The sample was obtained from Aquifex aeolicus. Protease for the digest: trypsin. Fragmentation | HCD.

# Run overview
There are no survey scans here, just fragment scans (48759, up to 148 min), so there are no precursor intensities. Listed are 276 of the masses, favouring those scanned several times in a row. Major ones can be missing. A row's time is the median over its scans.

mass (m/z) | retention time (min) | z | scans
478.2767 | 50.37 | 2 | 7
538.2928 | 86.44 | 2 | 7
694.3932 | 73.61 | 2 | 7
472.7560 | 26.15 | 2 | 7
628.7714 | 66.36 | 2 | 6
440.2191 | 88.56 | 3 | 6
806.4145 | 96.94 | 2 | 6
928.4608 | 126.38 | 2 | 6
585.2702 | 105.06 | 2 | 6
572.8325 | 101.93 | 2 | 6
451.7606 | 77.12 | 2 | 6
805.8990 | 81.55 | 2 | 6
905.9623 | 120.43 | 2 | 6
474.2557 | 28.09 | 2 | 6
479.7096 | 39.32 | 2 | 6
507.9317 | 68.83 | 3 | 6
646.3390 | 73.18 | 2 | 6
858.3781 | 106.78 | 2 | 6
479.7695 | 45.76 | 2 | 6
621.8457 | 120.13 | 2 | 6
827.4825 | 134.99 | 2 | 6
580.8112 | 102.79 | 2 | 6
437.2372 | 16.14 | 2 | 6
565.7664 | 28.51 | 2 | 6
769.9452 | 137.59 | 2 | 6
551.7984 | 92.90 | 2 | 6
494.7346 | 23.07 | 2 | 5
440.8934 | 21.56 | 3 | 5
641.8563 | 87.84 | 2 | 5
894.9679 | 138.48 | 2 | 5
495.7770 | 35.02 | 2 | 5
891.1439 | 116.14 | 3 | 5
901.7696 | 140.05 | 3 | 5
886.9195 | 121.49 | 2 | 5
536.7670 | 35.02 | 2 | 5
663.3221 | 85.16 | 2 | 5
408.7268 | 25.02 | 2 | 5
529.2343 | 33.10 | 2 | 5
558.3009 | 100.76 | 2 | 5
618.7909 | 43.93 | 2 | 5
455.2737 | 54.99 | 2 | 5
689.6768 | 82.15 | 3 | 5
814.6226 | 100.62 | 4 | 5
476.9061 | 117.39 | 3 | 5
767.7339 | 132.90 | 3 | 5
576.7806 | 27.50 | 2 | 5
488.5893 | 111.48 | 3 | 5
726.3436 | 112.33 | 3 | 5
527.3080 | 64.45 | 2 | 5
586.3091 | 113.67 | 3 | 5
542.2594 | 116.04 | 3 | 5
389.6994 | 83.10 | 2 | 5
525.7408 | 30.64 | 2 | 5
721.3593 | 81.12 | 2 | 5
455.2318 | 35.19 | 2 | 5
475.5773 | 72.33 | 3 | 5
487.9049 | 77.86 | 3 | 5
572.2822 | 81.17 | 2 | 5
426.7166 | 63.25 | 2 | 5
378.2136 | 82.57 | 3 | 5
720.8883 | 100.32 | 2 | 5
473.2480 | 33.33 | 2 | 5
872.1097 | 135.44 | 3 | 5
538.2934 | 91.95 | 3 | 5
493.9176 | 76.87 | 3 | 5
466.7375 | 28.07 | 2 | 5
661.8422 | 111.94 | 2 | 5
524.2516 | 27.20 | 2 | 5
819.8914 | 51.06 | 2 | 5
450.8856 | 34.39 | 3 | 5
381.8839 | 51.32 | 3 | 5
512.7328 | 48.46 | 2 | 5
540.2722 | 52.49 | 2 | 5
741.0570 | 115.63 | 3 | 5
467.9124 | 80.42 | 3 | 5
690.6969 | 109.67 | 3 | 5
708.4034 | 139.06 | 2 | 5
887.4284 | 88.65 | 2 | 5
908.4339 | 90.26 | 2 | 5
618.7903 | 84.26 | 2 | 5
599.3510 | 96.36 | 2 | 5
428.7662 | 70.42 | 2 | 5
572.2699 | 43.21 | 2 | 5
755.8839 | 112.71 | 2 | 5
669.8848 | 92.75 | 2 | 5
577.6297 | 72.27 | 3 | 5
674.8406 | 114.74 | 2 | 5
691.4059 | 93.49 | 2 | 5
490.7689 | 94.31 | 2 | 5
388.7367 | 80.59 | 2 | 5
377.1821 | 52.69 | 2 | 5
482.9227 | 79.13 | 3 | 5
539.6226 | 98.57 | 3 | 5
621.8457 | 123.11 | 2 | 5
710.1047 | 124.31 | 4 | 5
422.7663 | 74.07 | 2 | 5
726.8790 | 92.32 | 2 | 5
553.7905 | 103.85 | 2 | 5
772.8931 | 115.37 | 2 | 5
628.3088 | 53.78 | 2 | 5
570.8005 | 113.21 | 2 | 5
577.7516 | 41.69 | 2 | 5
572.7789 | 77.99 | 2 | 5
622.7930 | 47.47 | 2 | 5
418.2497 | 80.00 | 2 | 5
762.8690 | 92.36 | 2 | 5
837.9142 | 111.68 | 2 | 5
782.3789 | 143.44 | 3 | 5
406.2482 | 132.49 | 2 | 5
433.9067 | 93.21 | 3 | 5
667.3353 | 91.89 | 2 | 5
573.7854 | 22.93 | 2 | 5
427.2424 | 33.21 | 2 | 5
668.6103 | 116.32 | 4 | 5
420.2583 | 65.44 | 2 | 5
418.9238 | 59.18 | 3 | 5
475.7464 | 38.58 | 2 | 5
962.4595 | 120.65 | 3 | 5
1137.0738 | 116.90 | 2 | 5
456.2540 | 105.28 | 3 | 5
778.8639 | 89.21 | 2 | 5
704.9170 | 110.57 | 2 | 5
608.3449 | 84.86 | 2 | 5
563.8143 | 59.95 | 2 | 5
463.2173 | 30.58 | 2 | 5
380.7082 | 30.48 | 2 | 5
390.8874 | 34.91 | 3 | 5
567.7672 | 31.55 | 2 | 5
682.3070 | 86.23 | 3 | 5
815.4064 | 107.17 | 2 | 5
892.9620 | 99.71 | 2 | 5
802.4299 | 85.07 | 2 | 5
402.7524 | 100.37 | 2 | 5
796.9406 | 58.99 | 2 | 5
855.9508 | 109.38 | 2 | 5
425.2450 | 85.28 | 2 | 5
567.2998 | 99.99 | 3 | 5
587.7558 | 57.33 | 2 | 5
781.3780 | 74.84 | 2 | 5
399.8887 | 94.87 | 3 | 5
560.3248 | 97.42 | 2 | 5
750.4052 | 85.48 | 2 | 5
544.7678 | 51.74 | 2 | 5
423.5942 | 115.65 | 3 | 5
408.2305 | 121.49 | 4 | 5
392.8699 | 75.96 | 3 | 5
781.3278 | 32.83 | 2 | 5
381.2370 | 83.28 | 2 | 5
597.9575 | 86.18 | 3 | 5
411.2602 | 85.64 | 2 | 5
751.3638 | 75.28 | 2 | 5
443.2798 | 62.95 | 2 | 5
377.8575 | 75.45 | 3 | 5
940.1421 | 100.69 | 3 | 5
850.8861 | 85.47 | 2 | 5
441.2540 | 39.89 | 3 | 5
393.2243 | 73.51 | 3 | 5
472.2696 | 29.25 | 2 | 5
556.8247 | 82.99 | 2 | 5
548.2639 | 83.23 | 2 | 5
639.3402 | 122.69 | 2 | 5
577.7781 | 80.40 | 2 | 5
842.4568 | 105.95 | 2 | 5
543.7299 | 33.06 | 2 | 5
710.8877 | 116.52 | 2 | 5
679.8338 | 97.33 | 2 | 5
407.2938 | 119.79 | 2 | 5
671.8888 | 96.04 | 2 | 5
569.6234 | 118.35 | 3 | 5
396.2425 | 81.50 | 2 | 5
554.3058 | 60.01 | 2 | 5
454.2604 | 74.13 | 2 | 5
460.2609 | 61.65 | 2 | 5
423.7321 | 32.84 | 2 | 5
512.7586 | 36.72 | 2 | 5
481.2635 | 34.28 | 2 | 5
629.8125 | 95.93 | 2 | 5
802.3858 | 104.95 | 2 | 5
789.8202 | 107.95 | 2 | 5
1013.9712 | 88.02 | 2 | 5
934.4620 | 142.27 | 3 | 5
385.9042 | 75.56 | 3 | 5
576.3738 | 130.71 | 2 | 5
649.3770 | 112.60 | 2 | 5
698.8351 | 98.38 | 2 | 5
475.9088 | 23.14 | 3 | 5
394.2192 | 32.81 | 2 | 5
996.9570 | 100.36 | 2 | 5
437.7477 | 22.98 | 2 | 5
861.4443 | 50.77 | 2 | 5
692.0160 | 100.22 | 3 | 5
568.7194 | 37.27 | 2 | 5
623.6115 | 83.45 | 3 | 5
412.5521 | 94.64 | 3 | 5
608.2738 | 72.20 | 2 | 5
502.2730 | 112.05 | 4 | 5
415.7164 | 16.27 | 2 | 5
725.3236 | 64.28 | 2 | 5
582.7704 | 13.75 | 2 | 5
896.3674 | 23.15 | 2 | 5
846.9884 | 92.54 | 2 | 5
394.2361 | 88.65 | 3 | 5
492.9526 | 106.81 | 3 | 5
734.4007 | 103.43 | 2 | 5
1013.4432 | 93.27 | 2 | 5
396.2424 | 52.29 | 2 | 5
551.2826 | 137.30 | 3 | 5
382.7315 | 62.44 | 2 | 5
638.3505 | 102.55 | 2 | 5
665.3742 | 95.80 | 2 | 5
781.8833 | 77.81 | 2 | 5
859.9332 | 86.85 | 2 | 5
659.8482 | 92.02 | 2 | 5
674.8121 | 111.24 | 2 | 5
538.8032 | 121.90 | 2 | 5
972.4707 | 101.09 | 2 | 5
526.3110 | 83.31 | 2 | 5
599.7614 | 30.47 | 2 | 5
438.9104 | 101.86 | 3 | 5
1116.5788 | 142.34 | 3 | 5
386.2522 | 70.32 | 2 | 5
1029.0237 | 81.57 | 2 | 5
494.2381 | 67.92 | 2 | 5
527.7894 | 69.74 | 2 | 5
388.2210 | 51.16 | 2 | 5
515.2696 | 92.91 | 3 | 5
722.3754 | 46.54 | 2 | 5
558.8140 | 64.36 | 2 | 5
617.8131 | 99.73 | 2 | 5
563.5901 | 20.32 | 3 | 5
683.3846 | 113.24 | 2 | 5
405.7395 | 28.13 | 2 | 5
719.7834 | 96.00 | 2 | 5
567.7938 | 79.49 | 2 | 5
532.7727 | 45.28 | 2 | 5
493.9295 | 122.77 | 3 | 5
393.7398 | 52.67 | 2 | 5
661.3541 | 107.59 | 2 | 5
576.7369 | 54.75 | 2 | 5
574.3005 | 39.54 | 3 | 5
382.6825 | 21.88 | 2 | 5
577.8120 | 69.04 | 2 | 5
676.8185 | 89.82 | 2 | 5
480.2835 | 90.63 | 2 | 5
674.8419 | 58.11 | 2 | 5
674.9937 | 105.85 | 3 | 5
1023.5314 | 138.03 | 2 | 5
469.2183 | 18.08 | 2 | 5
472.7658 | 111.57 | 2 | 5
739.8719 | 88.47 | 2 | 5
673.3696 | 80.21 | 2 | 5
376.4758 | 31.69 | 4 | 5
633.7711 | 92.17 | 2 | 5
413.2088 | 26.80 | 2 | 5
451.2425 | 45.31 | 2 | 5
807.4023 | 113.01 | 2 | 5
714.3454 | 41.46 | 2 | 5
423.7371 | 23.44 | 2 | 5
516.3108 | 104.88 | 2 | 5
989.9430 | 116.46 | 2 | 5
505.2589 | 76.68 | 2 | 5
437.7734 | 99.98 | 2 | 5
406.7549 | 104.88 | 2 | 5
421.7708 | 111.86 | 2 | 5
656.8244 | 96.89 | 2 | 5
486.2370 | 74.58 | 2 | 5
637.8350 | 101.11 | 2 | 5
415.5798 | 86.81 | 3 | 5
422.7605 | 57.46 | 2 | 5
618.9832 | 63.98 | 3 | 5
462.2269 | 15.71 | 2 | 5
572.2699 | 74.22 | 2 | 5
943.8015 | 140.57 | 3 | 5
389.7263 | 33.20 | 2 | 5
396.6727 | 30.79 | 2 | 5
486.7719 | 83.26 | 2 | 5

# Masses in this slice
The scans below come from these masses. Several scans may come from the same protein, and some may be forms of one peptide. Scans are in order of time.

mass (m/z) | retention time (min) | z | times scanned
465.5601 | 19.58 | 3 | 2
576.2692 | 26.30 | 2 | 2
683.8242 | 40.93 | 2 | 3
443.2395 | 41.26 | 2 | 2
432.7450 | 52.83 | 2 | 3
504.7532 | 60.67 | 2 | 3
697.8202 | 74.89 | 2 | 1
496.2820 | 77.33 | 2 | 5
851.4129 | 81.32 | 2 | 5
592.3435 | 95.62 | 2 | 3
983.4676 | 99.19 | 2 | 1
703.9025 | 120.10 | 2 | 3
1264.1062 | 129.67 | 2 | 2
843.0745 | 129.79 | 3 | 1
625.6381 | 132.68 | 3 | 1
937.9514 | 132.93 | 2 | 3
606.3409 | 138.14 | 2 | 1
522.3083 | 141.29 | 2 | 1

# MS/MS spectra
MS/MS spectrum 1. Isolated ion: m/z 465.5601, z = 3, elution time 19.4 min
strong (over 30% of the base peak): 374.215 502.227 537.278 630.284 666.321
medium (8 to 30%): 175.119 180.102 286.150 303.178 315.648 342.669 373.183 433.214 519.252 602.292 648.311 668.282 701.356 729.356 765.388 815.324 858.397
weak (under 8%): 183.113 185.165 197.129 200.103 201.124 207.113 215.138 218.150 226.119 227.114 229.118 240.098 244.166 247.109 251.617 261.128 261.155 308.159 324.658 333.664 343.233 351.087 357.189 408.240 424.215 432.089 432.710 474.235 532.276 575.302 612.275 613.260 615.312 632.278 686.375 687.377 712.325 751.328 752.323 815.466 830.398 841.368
Interpreted peaks: 175.119 y1+ +R; 303.178 y2+ +Q; 374.215 y3+ +A; 537.278 y4+ +Y; 666.321 y5+ +E; 333.664 y5++; 765.388 y6+ +V; 373.183 b3+ +SRE; 502.227 b4+ +E; 251.617 b4++; 630.284 b5+ +Q; 315.648 b5++; 729.356 b6+ +V; 858.397 b7+ +E; 286.150 y2-NH3+; 357.189 y3-NH3+; 648.311 y5-H2O+; 324.658 y5-H2O++; 227.114 b2-NH3+; 612.275 b5-H2O+; 613.260 b5-NH3+; 712.325 b6-NH3+; 841.368 b7-NH3+; 602.292 a5+; 701.356 a6+; 830.398 a7+; 200.103 internal-AQ; 201.124 internal-VE-CO; 229.118 internal-VE
Interpretation: SREEQVEYAQR, 0.99
Protein: Argininosuccinate synthase (argG, O67213)

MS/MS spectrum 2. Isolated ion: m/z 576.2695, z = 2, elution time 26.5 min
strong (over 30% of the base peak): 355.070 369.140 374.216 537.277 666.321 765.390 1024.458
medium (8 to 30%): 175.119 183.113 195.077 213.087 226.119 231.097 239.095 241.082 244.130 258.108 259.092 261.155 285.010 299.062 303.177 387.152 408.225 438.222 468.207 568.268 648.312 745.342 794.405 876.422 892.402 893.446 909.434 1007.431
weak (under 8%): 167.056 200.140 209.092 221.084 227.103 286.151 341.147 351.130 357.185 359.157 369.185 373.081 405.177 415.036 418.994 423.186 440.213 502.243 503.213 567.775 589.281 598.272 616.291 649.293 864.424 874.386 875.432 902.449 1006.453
Relative to scan 1, the neutral mass is about 243.13 Da lighter. Recurring here: that scan's y1+, y2+, y3+, y4+, y5+ and y6+. Shifted by that mass: that scan's b4+ to 259.092 (b2+ here), b5+ to 387.152 (b3+ here).
Interpreted peaks: 175.119 y1+ +R; 303.177 y2+ +Q; 374.216 y3+ +A; 537.277 y4+ +Y; 666.321 y5+ +E; 765.390 y6+ +V; 893.446 y7+ +Q; 259.092 b2+ +EE; 387.152 b3+ +Q; 286.151 y2-NH3+; 357.185 y3-NH3+; 648.312 y5-H2O+; 649.293 y5-NH3+; 875.432 y7-H2O+; 876.422 y7-NH3+; 438.222 y7-H2O++; 241.082 b2-H2O+; 369.140 b3-H2O+; 468.207 b4-H2O+; 231.097 a2+; 359.157 a3+; 258.108 internal-EQ
Interpretation: EEQVEYAQR, 0.99
Protein: Argininosuccinate synthase (argG, O67213)
Likely co-fragmented peptide: KDDGSIEFNK, charge 2, m/z 576.78; its peaks: 244.130 b2+; 261.155 y2+; 408.225 y3+; 503.213 b5+; 616.291 b6+; 794.405 y7+; 892.402 b8+; 909.434 y8+; 1006.453 b9+; 1024.458 y9+

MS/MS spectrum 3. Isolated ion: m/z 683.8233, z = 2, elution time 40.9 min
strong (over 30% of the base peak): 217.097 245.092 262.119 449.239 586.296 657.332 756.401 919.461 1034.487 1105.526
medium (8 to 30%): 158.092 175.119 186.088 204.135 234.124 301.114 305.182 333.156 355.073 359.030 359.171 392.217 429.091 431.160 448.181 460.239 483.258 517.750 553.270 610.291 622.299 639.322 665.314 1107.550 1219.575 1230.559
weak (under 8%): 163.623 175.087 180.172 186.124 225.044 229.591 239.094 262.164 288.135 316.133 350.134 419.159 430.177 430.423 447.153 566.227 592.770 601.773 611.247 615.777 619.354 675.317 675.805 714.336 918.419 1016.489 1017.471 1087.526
Interpreted peaks: 204.135 y2+ +GK; 305.182 y3+ +T; 392.217 y4+ +S; 449.239 y5+ +G; 586.296 y6+ +H; 657.332 y7+ +A; 756.401 y8+ +V; 919.461 y9+ +Y; 460.239 y9++; 1034.487 y10+ +D; 517.750 y10++; 1105.526 y11+ +A; 553.270 y11++; 1219.575 y12+ +N; 610.291 y12++; 262.119 b2+ +FN; 333.156 b3+ +A; 448.181 b4+ +D; 611.247 b5+ +Y; 918.419 b8+ +VAH; 186.124 y2-H2O+; 639.322 y7-H2O+; 1016.489 y10-H2O+; 1017.471 y10-NH3+; 1087.526 y11-H2O+; 245.092 b2-NH3+; 316.133 b3-NH3+; 430.177 b4-H2O+; 431.160 b4-NH3+; 601.773 b12-H2O++; 234.124 a2+; 675.317 p-NH3++; 158.092 internal-NA-CO; 186.088 internal-NA; 301.114 internal-NAD; 350.134 internal-ADY
Interpretation: FNADYVAHGSTGK, 0.99
Protein: Argininosuccinate synthase (argG, O67213)

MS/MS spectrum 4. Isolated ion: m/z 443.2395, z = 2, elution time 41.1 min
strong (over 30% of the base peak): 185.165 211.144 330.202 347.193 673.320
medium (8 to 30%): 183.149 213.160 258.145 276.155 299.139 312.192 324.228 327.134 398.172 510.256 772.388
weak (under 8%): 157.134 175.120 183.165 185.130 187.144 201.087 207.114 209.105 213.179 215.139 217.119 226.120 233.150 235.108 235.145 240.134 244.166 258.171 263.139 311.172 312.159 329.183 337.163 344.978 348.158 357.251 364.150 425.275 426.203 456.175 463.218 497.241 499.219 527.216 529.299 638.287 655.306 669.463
Interpreted peaks: 276.155 y2+ +EK; 347.193 y3+ +A; 510.256 y4+ +Y; 673.320 y5+ +Y; 337.163 y5++; 772.388 y6+ +V; 213.160 b2+ +LV; 258.145 y2-H2O+; 329.183 y3-H2O+; 655.306 y5-H2O+; 185.165 a2+; 201.087 internal-AE; 207.114 internal-YA-CO; 235.108 internal-YA; 235.145 internal-VY-CO; 263.139 internal-VY; 299.139 internal-YY-CO; 327.134 internal-YY; 364.150 internal-YAE; 398.172 internal-YYA; 426.203 internal-VYY; 497.241 internal-VYYA; 527.216 internal-YYAE
Interpretation: LVYYAEK, 0.99
Protein: Argininosuccinate synthase (argG, O67213)

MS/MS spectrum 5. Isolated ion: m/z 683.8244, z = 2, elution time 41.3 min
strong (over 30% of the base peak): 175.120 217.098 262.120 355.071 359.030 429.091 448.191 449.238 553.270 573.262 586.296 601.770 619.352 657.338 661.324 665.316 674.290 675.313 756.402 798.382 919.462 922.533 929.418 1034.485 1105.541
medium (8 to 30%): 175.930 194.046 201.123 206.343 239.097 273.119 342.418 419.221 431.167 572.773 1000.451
Same precursor as scan 3 and at about the same time. Recurring here: that scan's y5+, y6+, y7+, y8+, y9+, y10+, y11+ and y11++.
Interpreted peaks: 449.238 y5+; 586.296 y6+ +H; 657.338 y7+ +A; 756.402 y8+ +V; 919.462 y9+ +Y; 1034.485 y10+ +D; 1105.541 y11+ +A; 553.270 y11++; 262.120 b2+ +FN; 448.191 b4+ +AD; 573.262 b11-H2O++; 601.770 b12-H2O++; 675.313 p-NH3++
Interpretation: FNADYVAHGSTGK, 0.99
Protein: Argininosuccinate synthase (argG, O67213)

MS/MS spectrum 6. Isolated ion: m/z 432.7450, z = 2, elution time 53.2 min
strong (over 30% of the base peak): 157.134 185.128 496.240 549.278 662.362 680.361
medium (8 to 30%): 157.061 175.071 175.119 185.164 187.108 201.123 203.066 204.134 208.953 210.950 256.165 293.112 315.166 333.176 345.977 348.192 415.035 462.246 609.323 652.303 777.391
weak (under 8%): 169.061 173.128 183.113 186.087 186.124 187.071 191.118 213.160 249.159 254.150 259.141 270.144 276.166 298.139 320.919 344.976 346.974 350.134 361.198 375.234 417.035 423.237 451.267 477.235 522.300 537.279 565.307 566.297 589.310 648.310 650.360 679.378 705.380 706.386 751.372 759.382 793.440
Interpreted peaks: 204.134 y2+ +GK; 333.176 y3+ +E; 496.240 y4+ +Y; 609.323 y5+ +L; 680.361 y6+ +A; 793.440 y7+ +L; 185.128 b2+ +AL; 256.165 b3+ +A; 186.124 y2-H2O+; 187.108 y2-NH3+; 315.166 y3-H2O+; 157.134 a2+; 169.061 internal-EG-H2O; 187.071 internal-EG; 293.112 internal-YE; 348.192 internal-ALY; 350.134 internal-YEG; 477.235 internal-ALYE
Interpretation: ALALYEGK, 0.99
Protein: Argininosuccinate synthase (argG, O67213)

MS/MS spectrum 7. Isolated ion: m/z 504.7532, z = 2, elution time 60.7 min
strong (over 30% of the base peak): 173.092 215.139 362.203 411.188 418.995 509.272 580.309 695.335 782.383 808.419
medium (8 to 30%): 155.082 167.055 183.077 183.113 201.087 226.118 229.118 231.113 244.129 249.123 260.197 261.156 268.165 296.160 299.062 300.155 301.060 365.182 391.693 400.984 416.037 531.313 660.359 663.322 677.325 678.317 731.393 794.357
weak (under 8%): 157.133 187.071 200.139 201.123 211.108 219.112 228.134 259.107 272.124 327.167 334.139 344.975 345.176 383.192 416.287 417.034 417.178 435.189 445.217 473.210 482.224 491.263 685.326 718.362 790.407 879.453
Interpreted peaks: 261.156 y2+ +NK; 362.203 y3+ +T; 509.272 y4+ +F; 580.309 y5+ +A; 695.335 y6+ +D; 808.419 y7+ +L; 879.453 y8+ +A; 201.087 b2+ +EA; 244.129 y2-NH3+; 345.176 y3-NH3+; 491.263 y4-H2O+; 677.325 y6-H2O+; 790.407 y7-H2O+; 183.077 b2-H2O+; 296.160 b3-H2O+; 411.188 b4-H2O+; 482.224 b5-H2O+; 173.092 a2+; 187.071 internal-DA; 201.123 internal-LD-CO; 219.112 internal-AF; 229.118 internal-LD; 231.113 internal-FT-H2O; 249.123 internal-FT; 300.155 internal-ALD; 334.139 internal-DAF; 435.189 internal-DAFT
Interpretation: EALDAFTNK, 0.99
Protein: Argininosuccinate synthase (argG, O67213)

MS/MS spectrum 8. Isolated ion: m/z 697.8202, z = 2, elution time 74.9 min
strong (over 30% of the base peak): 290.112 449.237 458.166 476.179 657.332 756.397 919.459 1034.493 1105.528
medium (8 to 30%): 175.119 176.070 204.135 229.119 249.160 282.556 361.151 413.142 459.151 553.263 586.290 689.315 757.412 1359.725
Compared with scan 5, the neutral mass is about 27.99 Da heavier. Shared peaks include that scan's y5+, y6+, y7+, y8+, y9+, y10+, y11+ and y11++. Moved by the same mass: scan 5's b2+ to 290.112, b4+ to 476.179.
Interpreted peaks: 204.135 y2+ +GK; 449.237 y5+ +GST; 586.290 y6+ +H; 657.332 y7+ +A; 756.397 y8+ +V; 919.459 y9+ +Y; 1034.493 y10+ +D; 1105.528 y11+ +A; 553.263 y11++; 176.070 b1+ +[+27.9949]-F; 290.112 b2+ +N; 361.151 b3+ +A; 476.179 b4+ +D; 458.166 b4-H2O+; 459.151 b4-NH3+; 689.315 p-NH3++
Interpretation: [+27.9949]-FNADYVAHGSTGK, 0.70
Protein: Argininosuccinate synthase (argG, O67213), if the peptide is right

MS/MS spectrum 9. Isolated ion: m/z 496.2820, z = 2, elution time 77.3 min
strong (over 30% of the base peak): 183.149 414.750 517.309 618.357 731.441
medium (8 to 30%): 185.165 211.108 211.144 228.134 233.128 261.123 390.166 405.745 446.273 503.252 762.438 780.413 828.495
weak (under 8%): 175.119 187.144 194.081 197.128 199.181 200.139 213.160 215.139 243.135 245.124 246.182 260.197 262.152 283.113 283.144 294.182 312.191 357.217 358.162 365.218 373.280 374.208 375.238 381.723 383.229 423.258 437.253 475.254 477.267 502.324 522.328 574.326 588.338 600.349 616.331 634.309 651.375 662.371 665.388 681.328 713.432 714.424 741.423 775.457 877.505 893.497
Interpreted peaks: 175.119 y1+ +R; 262.152 y2+ +S; 375.238 y3+ +L; 446.273 y4+ +A; 517.309 y5+ +A; 618.357 y6+ +T; 731.441 y7+ +L; 828.495 y8+ +P; 414.750 y8++; 261.123 b2+ +YP; 374.208 b3+ +L; 475.254 b4+ +T; 245.124 y2-NH3+; 600.349 y6-H2O+; 713.432 y7-H2O+; 357.217 y7-H2O++; 405.745 y8-H2O++; 233.128 a2+; 183.149 internal-PL-CO; 187.144 internal-LT-CO; 197.128 internal-LT-H2O; 211.144 internal-PL; 215.139 internal-LT; 294.182 internal-PLT-H2O; 312.191 internal-PLT; 383.229 internal-PLTA
Interpretation: YPLTAALSR, 0.99
Protein: Argininosuccinate synthase (argG, O67213)

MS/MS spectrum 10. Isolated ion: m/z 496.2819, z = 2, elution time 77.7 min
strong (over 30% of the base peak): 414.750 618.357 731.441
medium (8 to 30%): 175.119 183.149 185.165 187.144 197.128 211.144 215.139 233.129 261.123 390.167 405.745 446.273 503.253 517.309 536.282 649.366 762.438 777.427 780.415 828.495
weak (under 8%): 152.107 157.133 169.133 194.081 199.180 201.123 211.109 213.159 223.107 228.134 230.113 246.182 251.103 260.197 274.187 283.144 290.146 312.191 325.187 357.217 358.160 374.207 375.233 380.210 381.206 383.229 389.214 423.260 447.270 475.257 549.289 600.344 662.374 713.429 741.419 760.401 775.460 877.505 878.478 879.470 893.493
The same precursor as scan 9 and at about the same time. Shared peaks include scan 9's y1+, y3+, y4+, y5+, y6+, y7+, y8+ and y8++.
Interpreted peaks: 175.119 y1+ +R; 375.233 y3+ +LS; 446.273 y4+ +A; 517.309 y5+ +A; 618.357 y6+ +T; 731.441 y7+ +L; 828.495 y8+ +P; 414.750 y8++; 261.123 b2+ +YP; 374.207 b3+ +L; 475.257 b4+ +T; 600.344 y6-H2O+; 713.429 y7-H2O+; 405.745 y8-H2O++; 233.129 a2+; 183.149 internal-PL-CO; 187.144 internal-LT-CO; 197.128 internal-LT-H2O; 201.123 internal-LS; 211.144 internal-PL; 215.139 internal-LT; 312.191 internal-PLT; 383.229 internal-PLTA
Interpretation: YPLTAALSR, 0.99
Protein: Argininosuccinate synthase (argG, O67213)

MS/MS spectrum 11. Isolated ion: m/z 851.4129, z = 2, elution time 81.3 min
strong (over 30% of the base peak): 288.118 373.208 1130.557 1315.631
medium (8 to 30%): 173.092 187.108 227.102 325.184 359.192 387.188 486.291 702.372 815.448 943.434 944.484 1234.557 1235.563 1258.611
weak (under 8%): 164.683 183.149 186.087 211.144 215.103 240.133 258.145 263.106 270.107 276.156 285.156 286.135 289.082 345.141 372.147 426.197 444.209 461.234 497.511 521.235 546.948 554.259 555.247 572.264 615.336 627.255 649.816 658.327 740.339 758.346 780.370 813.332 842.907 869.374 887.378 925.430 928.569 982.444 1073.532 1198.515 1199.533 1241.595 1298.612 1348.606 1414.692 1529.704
Interpreted peaks: 276.156 y2+ +EK; 373.208 y3+ +P; 486.291 y4+ +I; 615.336 y5+ +E; 702.372 y6+ +S; 815.448 y7+ +L; 944.484 y8+ +E; 1073.532 y9+ +E; 1130.557 y10+ +G; 1258.611 y11+ +Q; 1315.631 y12+ +G; 658.327 y12++; 1414.692 y13+ +V; 1529.704 y14+ +D; 173.092 b2+ +TA; 288.118 b3+ +D; 387.188 b4+ +V; 444.209 b5+ +G; 572.264 b6+ +Q; 758.346 b8+ +GE; 887.378 b9+ +E; 258.145 y2-H2O+; 1241.595 y11-NH3+; 1298.612 y12-NH3+; 649.816 y12-NH3++; 270.107 b3-H2O+; 426.197 b5-H2O+; 554.259 b6-H2O+; 555.247 b6-NH3+; 869.374 b9-H2O+; 982.444 b10-H2O+; 1198.515 b12-H2O+; 359.192 a4+; 842.907 p-NH3++; 183.149 internal-IP-CO; 186.087 internal-GQ; 187.108 internal-DV-CO; 211.144 internal-IP; 215.103 internal-DV; 227.102 internal-PE; 285.156 internal-VGQ
Interpretation: TADVGQGEELSEIPEK, 0.99
Protein: Argininosuccinate synthase (argG, O67213)

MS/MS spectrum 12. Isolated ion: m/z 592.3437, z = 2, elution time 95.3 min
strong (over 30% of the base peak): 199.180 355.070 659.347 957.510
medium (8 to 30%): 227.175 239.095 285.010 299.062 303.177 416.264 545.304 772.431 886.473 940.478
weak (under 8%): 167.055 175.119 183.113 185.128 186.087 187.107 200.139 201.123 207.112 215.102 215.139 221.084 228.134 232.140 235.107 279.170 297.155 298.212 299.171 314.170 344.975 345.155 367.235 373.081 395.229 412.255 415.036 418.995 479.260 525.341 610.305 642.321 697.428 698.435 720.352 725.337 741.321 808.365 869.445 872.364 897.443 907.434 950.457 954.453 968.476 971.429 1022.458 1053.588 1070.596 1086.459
Interpreted peaks: 175.119 y1+ +R; 232.140 y2+ +G; 303.177 y3+ +A; 416.264 y4+ +I; 545.304 y5+ +E; 659.347 y6+ +N; 772.431 y7+ +L; 886.473 y8+ +N; 957.510 y9+ +A; 479.260 y9++; 1070.596 y10+ +I; 227.175 b2+ +LI; 298.212 b3+ +A; 412.255 b4+ +N; 525.341 b5+ +L; 642.321 y6-NH3+; 869.445 y8-NH3+; 940.478 y9-NH3+; 395.229 b4-NH3+; 199.180 a2+; 185.128 internal-IA; 186.087 internal-AN; 200.139 internal-NL-CO; 228.134 internal-NL; 299.171 internal-IAN; 314.170 internal-EIA
Interpretation: LIANLNEIAGR, 0.99
Protein: Argininosuccinate synthase (argG, O67213)

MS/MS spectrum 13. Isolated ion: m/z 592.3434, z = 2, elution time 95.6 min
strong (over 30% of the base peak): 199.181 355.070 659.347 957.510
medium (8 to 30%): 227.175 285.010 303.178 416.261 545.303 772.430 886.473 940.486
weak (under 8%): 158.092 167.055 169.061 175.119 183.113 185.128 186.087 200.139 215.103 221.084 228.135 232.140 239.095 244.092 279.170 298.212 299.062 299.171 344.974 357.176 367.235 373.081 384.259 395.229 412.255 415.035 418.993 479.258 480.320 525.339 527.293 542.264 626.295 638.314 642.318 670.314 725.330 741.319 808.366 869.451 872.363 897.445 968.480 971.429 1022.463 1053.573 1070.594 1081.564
Same precursor as scan 12 and at about the same time. The peaks in common include scan 12's y4+, y5+, y6+, y7+, y8+, y9+, y9++ and y10+.
Interpreted peaks: 175.119 y1+ +R; 232.140 y2+ +G; 303.178 y3+ +A; 416.261 y4+ +I; 545.303 y5+ +E; 659.347 y6+ +N; 772.430 y7+ +L; 886.473 y8+ +N; 957.510 y9+ +A; 479.258 y9++; 1070.594 y10+ +I; 227.175 b2+ +LI; 298.212 b3+ +A; 412.255 b4+ +N; 525.339 b5+ +L; 158.092 y1-NH3+; 527.293 y5-H2O+; 642.318 y6-NH3+; 869.451 y8-NH3+; 940.486 y9-NH3+; 1053.573 y10-NH3+; 395.229 b4-NH3+; 199.181 a2+; 384.259 a4+; 185.128 internal-IA; 186.087 internal-AN; 200.139 internal-NL-CO; 228.135 internal-NL; 244.092 internal-NE; 299.171 internal-IAN; 357.176 internal-LNE
Interpretation: LIANLNEIAGR, 0.99
Protein: Argininosuccinate synthase (argG, O67213)

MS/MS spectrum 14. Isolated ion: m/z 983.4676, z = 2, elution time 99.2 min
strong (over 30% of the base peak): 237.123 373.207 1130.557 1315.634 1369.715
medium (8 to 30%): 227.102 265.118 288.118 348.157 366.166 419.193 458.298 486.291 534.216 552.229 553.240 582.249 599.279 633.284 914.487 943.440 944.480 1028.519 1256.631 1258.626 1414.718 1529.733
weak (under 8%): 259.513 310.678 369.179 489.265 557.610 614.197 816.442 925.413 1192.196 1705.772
Compared with scan 11, this peptide measures about 264.11 Da heavier. Shared peaks include scan 11's y3+, y4+, y10+, y12+ and y14+. Moved by the same mass: scan 11's b3+ to 552.229 (b5+ here).
Interpreted peaks: 373.207 y3+ +PEK; 486.291 y4+ +I; 1130.557 y10+; 1315.634 y12+ +GQ; 1529.733 y14+ +DV; 265.118 b2+ +TY; 366.166 b3+ +T; 552.229 b5+ +AD; 348.157 b3-H2O+; 419.193 b4-H2O+; 534.216 b5-H2O+; 633.284 b6-H2O+; 237.123 a2+; 227.102 internal-PE; 288.118 internal-TAD
Interpretation: TYTADVGQGEELSEIPEK, 0.99
Protein: Argininosuccinate synthase (argG, O67213)

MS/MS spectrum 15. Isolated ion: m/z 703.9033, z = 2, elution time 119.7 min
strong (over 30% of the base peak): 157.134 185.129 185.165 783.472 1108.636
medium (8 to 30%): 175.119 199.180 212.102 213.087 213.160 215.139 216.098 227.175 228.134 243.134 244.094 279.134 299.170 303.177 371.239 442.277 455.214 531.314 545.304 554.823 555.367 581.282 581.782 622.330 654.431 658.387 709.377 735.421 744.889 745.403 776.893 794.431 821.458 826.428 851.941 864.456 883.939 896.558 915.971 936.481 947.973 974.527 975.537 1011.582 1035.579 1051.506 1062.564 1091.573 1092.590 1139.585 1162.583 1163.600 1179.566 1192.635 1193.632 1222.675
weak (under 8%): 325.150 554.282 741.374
Interpreted peaks: 175.119 y1+ +R; 371.239 y3+ +PV; 442.277 y4+ +A; 555.367 y5+ +L; 654.431 y6+ +V; 783.472 y7+ +E; 896.558 y8+ +I; 1011.582 y9+ +D; 1108.636 y10+ +P; 554.823 y10++; 1222.675 y11+ +N; 185.129 b2+ +AL; 299.170 b3+ +N; 157.134 a2+; 455.214 internal-PDIE; 554.282 internal-PDIEV
Interpretation: ALNPDIEVLAPVR, 0.99
Protein: Argininosuccinate synthase (argG, O67213)

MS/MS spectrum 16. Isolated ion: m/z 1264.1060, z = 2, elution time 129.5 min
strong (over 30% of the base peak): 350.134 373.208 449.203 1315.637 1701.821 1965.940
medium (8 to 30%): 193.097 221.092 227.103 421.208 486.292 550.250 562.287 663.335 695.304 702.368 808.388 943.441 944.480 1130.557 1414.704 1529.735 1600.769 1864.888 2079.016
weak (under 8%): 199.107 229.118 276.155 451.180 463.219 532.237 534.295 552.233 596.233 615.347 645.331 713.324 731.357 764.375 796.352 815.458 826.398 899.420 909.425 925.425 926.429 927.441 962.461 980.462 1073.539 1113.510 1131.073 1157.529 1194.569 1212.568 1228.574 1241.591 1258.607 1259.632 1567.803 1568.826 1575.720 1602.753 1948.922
Compared with scan 14, this peptide measures about 561.28 Da heavier. The peaks in common include scan 14's y3+, y4+, y10+, y12+ and y14+. Shifted by that mass: that scan's b2+ to 826.398 (b7+ here), b3+ to 927.441 (b8+ here), b5+ to 1113.510 (b10+ here).
Interpreted peaks: 276.155 y2+ +EK; 373.208 y3+ +P; 486.292 y4+ +I; 702.368 y6+ +SE; 815.458 y7+ +L; 1073.539 y9+ +EE; 1130.557 y10+ +G; 1258.607 y11+ +Q; 1315.637 y12+ +G; 1414.704 y13+ +V; 1529.735 y14+ +D; 1600.769 y15+ +A; 1701.821 y16+ +T; 1864.888 y17+ +Y; 1965.940 y18+ +T; 2079.016 y19+ +I; 221.092 b2+ +GY; 350.134 b3+ +E; 449.203 b4+ +V; 562.287 b5+ +I; 663.335 b6+ +T; 826.398 b7+ +Y; 927.441 b8+ +T; 1113.510 b10+ +AD; 1212.568 b11+ +V; 1241.591 y11-NH3+; 645.331 b6-H2O+; 808.388 b7-H2O+; 1194.569 b11-H2O+; 193.097 a2+; 421.208 a4+; 534.295 a5+; 199.107 internal-PE-CO; 227.103 internal-PE; 229.118 internal-EV; 451.180 internal-YTAD
Interpretation: GYEVITYTADVGQGEELSEIPEK, 0.99
Protein: Argininosuccinate synthase (argG, O67213)

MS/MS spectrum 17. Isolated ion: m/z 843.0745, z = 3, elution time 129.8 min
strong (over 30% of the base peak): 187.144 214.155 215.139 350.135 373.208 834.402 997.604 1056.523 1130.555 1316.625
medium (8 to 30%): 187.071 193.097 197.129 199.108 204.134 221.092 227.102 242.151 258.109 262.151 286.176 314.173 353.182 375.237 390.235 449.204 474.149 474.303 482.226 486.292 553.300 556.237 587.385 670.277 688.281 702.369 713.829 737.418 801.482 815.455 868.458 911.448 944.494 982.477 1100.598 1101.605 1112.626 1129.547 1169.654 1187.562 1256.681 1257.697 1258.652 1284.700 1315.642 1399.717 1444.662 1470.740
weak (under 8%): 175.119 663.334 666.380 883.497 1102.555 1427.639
The same neutral mass as scan 16, at another charge and at about the same time. Shared peaks include scan 16's b4+, b6+, y3+, y4+, y6+, y7+, y10+ and y12+.
Interpreted peaks: 373.208 y3+ +PEK; 486.292 y4+ +I; 702.369 y6+ +SE; 815.455 y7+ +L; 944.494 y8+ +E; 1130.555 y10+ +GE; 1315.642 y12+ +GQ; 221.092 b2+ +GY; 350.135 b3+ +E; 449.204 b4+ +V; 663.334 b6+ +IT; 193.097 a2+
Interpretation: GYEVITYTADVGQGEELSEIPEK, 0.99
Protein: Argininosuccinate synthase (argG, O67213)
Likely co-fragmented peptide: QIQEMGMMALYSVGK, charge 2, m/z 843.41; its peaks: 204.134 y2+; 242.151 b2+; 390.235 y4+; 553.300 y5+; 666.380 y6+; 737.418 y7+; 868.458 y8+; 1056.523 y10+; 1187.562 y11+; 1444.662 y13+

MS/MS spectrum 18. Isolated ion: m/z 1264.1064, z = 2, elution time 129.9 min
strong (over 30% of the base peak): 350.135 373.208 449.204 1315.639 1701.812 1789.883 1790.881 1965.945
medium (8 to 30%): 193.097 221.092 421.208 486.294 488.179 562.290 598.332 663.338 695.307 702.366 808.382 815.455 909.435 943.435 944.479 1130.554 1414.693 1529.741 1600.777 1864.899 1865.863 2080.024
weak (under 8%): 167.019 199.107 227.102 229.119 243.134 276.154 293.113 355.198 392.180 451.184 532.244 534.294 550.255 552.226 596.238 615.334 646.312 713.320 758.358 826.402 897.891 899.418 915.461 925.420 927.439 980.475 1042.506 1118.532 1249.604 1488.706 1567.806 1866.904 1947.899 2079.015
The same precursor as scan 16 and at about the same time. Recurring here: that scan's y12+, y13+, y14+, y15+, y16+, y17+, y18+ and y19+.
Interpreted peaks: 276.154 y2+ +EK; 373.208 y3+ +P; 486.294 y4+ +I; 615.334 y5+ +E; 702.366 y6+ +S; 815.455 y7+ +L; 944.479 y8+ +E; 1130.554 y10+ +GE; 1315.639 y12+ +GQ; 1414.693 y13+ +V; 1529.741 y14+ +D; 1600.777 y15+ +A; 1701.812 y16+ +T; 1864.899 y17+ +Y; 1965.945 y18+ +T; 2079.015 y19+ +I; 221.092 b2+ +GY; 350.135 b3+ +E; 449.204 b4+ +V; 562.290 b5+ +I; 663.338 b6+ +T; 826.402 b7+ +Y; 927.439 b8+ +T; 355.198 y3-H2O+; 1947.899 y18-H2O+; 808.382 b7-H2O+; 909.435 b8-H2O+; 980.475 b9-H2O+; 193.097 a2+; 421.208 a4+; 534.294 a5+; 199.107 internal-PE-CO; 227.102 internal-PE; 229.119 internal-EV; 243.134 internal-EL; 293.113 internal-YE; 392.180 internal-YEV; 451.184 internal-YTAD; 2080.024 y19+ 13C
Interpretation: GYEVITYTADVGQGEELSEIPEK, 0.99
Protein: Argininosuccinate synthase (argG, O67213)

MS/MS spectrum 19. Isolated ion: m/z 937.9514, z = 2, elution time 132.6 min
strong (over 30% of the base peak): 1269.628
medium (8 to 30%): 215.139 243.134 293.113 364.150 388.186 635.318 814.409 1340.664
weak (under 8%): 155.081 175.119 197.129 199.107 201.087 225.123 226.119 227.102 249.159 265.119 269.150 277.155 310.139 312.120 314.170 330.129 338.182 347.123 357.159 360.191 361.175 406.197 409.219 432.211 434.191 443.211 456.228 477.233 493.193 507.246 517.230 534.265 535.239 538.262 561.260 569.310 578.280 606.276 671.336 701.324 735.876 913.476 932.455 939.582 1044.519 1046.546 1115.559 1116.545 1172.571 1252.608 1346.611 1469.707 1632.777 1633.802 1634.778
Interpreted peaks: 175.119 y1+ +R; 338.182 y2+ +Y; 409.219 y3+ +A; 538.262 y4+ +E; 701.324 y5+ +Y; 814.409 y6+ +L; 913.476 y7+ +V; 1044.519 y8+ +M; 1115.559 y9+ +A; 1172.571 y10+ +G; 1269.628 y11+ +P; 635.318 y11++; 1340.664 y12+ +A; 1469.707 y13+ +E; 1632.777 y14+ +Y; 243.134 b2+ +EI; 406.197 b3+ +Y; 535.239 b4+ +E; 606.276 b5+ +A; 578.280 y10-NH3++; 1252.608 y11-NH3+; 225.123 b2-H2O+; 388.186 b3-H2O+; 517.230 b4-H2O+; 215.139 a2+; 507.246 a4+; 155.081 internal-PG; 201.087 internal-EA; 226.119 internal-APG; 249.159 internal-IY-CO; 265.119 internal-YE-CO; 277.155 internal-IY; 293.113 internal-YE; 357.159 internal-PGAM; 364.150 internal-YEA; 456.228 internal-PGAMV; 477.233 internal-IYEA; 569.310 internal-PGAMVL
Interpretation: EIYEAPGAMVLYEAYR, 0.99
Protein: Argininosuccinate synthase (argG, O67213)

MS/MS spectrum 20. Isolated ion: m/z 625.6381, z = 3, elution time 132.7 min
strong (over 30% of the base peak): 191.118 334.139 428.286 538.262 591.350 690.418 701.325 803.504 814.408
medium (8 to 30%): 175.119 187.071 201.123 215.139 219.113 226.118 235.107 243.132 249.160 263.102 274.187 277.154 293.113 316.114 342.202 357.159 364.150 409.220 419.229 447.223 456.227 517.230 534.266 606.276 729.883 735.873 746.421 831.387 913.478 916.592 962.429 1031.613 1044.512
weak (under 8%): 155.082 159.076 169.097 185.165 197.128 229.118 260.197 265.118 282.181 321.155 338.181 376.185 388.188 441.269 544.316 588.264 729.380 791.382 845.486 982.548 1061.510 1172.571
The same neutral mass as scan 19, at another charge and at about the same time. The peaks in common include that scan's y2+, y3+, y4+, y5+, y6+, y7+, y8+ and y10+.
Interpreted peaks: 175.119 y1+ +R; 338.181 y2+ +Y; 409.220 y3+ +A; 538.262 y4+ +E; 701.325 y5+ +Y; 814.408 y6+ +L; 913.478 y7+ +V; 1044.512 y8+ +M; 1172.571 y10+ +GA; 243.132 b2+ +EI; 606.276 b5+ +YEA; 831.387 b8+ +PGA; 962.429 b9+ +M; 321.155 y2-NH3+; 388.188 b3-H2O+; 517.230 b4-H2O+; 588.264 b5-H2O+; 215.139 a2+; 226.118 internal-APG; 357.159 internal-PGAM; 364.150 internal-YEA; 456.227 internal-PGAMV
Interpretation: EIYEAPGAMVLYEAYR, 0.99
Protein: Argininosuccinate synthase (argG, O67213)
Likely co-fragmented peptide: LYEPDFEHVVIPFDR, charge 3, m/z 625.98; its peaks: 277.154 b2+; 534.266 y4+; 746.421 y6+; 845.486 y7+; 982.548 y8+

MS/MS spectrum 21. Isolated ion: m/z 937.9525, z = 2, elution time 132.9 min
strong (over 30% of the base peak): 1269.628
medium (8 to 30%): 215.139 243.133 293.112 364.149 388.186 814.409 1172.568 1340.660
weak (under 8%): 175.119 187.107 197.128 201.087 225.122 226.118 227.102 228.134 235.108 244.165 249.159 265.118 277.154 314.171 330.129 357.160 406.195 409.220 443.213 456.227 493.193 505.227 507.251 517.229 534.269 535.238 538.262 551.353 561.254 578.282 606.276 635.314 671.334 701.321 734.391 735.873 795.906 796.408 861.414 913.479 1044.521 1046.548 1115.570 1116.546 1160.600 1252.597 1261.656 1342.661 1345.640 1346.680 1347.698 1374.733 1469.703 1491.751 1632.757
Same neutral mass as scan 20, at another charge and at about the same time. Shared peaks include scan 20's y1+, y3+, y4+, y5+, y6+, y7+, y8+ and y10+.
Interpreted peaks: 175.119 y1+ +R; 409.220 y3+ +AY; 538.262 y4+ +E; 701.321 y5+ +Y; 814.409 y6+ +L; 913.479 y7+ +V; 1044.521 y8+ +M; 1115.570 y9+ +A; 1172.568 y10+ +G; 1269.628 y11+ +P; 635.314 y11++; 1340.660 y12+ +A; 1469.703 y13+ +E; 1632.757 y14+ +Y; 243.133 b2+ +EI; 406.195 b3+ +Y; 535.238 b4+ +E; 606.276 b5+ +A; 796.408 y6-H2O+; 578.282 y10-NH3++; 1252.597 y11-NH3+; 225.122 b2-H2O+; 388.186 b3-H2O+; 517.229 b4-H2O+; 215.139 a2+; 201.087 internal-EA; 226.118 internal-APG; 235.108 internal-AY; 249.159 internal-IY-CO; 265.118 internal-YE-CO; 277.154 internal-IY; 293.112 internal-YE; 357.160 internal-PGAM; 364.149 internal-YEA; 456.227 internal-PGAMV
Interpretation: EIYEAPGAMVLYEAYR, 0.99
Protein: Argininosuccinate synthase (argG, O67213)

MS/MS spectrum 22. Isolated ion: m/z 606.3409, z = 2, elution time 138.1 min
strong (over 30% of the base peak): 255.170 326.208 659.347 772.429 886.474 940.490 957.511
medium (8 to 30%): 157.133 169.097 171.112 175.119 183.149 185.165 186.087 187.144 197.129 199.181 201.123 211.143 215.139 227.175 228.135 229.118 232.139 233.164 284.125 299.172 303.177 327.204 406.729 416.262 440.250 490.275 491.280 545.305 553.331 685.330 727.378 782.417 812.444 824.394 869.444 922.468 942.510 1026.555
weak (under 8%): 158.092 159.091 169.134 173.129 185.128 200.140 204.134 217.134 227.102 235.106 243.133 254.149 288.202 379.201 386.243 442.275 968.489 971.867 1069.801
Relative to scan 12, the neutral mass is about 27.99 Da heavier. The peaks in common include scan 12's y2+, y3+, y4+, y5+, y6+, y7+, y8+ and y9+. Shifted by that mass: scan 12's b2+ to 255.170, b3+ to 326.208, b4+ to 440.250, b5+ to 553.331.
Interpreted peaks: 175.119 y1+ +R; 232.139 y2+ +G; 303.177 y3+ +A; 416.262 y4+ +I; 545.305 y5+ +E; 659.347 y6+ +N; 772.429 y7+ +L; 886.474 y8+ +N; 957.511 y9+ +A; 255.170 b2+ +[+27.9949]-LI; 326.208 b3+ +A; 440.250 b4+ +N; 553.331 b5+ +L; 158.092 y1-NH3+; 869.444 y8-NH3+; 940.490 y9-NH3+; 227.175 a2+; 157.133 internal-IA-CO; 185.128 internal-IA; 186.087 internal-AN; 200.140 internal-NL-CO; 215.139 internal-EI-CO; 228.135 internal-NL; 243.133 internal-EI; 299.172 internal-IAN
Interpretation: [+27.9949]-LIANLNEIAGR, 0.85
Protein: Argininosuccinate synthase (argG, O67213)

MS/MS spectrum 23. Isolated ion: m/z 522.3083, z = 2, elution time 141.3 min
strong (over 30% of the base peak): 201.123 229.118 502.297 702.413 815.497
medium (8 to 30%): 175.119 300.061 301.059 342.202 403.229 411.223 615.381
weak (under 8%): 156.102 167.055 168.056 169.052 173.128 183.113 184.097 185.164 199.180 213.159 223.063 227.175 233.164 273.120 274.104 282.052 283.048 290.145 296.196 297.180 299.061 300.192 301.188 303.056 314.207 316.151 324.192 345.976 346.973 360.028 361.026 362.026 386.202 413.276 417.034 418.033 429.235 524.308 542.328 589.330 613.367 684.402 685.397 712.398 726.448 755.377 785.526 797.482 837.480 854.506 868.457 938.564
Interpreted peaks: 175.119 y1+ +R; 290.145 y2+ +D; 403.229 y3+ +L; 502.297 y4+ +V; 615.381 y5+ +L; 702.413 y6+ +S; 815.497 y7+ +L; 229.118 b2+ +DL; 342.202 b3+ +L; 429.235 b4+ +S; 273.120 y2-NH3+; 386.202 y3-NH3+; 684.402 y6-H2O+; 797.482 y7-H2O+; 324.192 b3-H2O+; 411.223 b4-H2O+; 524.308 b5-H2O+; 201.123 a2+; 314.207 a3+; 185.164 internal-LV-CO; 199.180 internal-LL-CO; 213.159 internal-LV; 227.175 internal-LL; 300.192 internal-SLV; 413.276 internal-LSLV
Interpretation: DLLSLVLDR, 0.99
Protein: Argininosuccinate synthase (argG, O67213)
Likely co-fragmented peptide: DLSGELVQIALQGPK, charge 3, m/z 523.29; its peaks: 301.188 y3+; 316.151 b3+; 542.328 y5+; 613.367 y6+; 726.448 y7+; 854.506 y8+

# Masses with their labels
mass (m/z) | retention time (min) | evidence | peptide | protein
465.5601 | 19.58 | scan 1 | SREEQVEYAQR | argG
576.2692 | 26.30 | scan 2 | EEQVEYAQR | argG
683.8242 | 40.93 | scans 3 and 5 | FNADYVAHGSTGK | argG
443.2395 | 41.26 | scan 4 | LVYYAEK | argG
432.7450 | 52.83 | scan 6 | ALALYEGK | argG
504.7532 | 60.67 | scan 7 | EALDAFTNK | argG
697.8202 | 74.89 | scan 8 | [+27.9949]-FNADYVAHGSTGK (uncertain) | argG, if the peptide is right
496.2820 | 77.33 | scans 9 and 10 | YPLTAALSR | argG
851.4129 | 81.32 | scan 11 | TADVGQGEELSEIPEK | argG
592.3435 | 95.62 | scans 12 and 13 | LIANLNEIAGR | argG
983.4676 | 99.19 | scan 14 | TYTADVGQGEELSEIPEK | argG
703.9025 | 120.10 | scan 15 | ALNPDIEVLAPVR | argG
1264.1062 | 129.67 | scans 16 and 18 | GYEVITYTADVGQGEELSEIPEK | argG
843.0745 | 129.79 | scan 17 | GYEVITYTADVGQGEELSEIPEK | argG
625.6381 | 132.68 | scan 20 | EIYEAPGAMVLYEAYR | argG
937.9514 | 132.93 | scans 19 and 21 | EIYEAPGAMVLYEAYR | argG
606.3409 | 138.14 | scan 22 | [+27.9949]-LIANLNEIAGR | argG
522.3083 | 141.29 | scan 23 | DLLSLVLDR | argG

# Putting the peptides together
- Scans 1, 2, 3, 4, 5, 6, 7, 9, 10, 11, 12, 13, 14, 15, 16, 17, 18, 19, 20, 21, 22 and 23: 14 peptides of Argininosuccinate synthase (argG, O67213). These scans cover residues 27-49, 78-94, 101-120, 133-145, 151-161, 241-251, 271-295 and 324-332 of its 401 residues. Scan 8 may belong here too.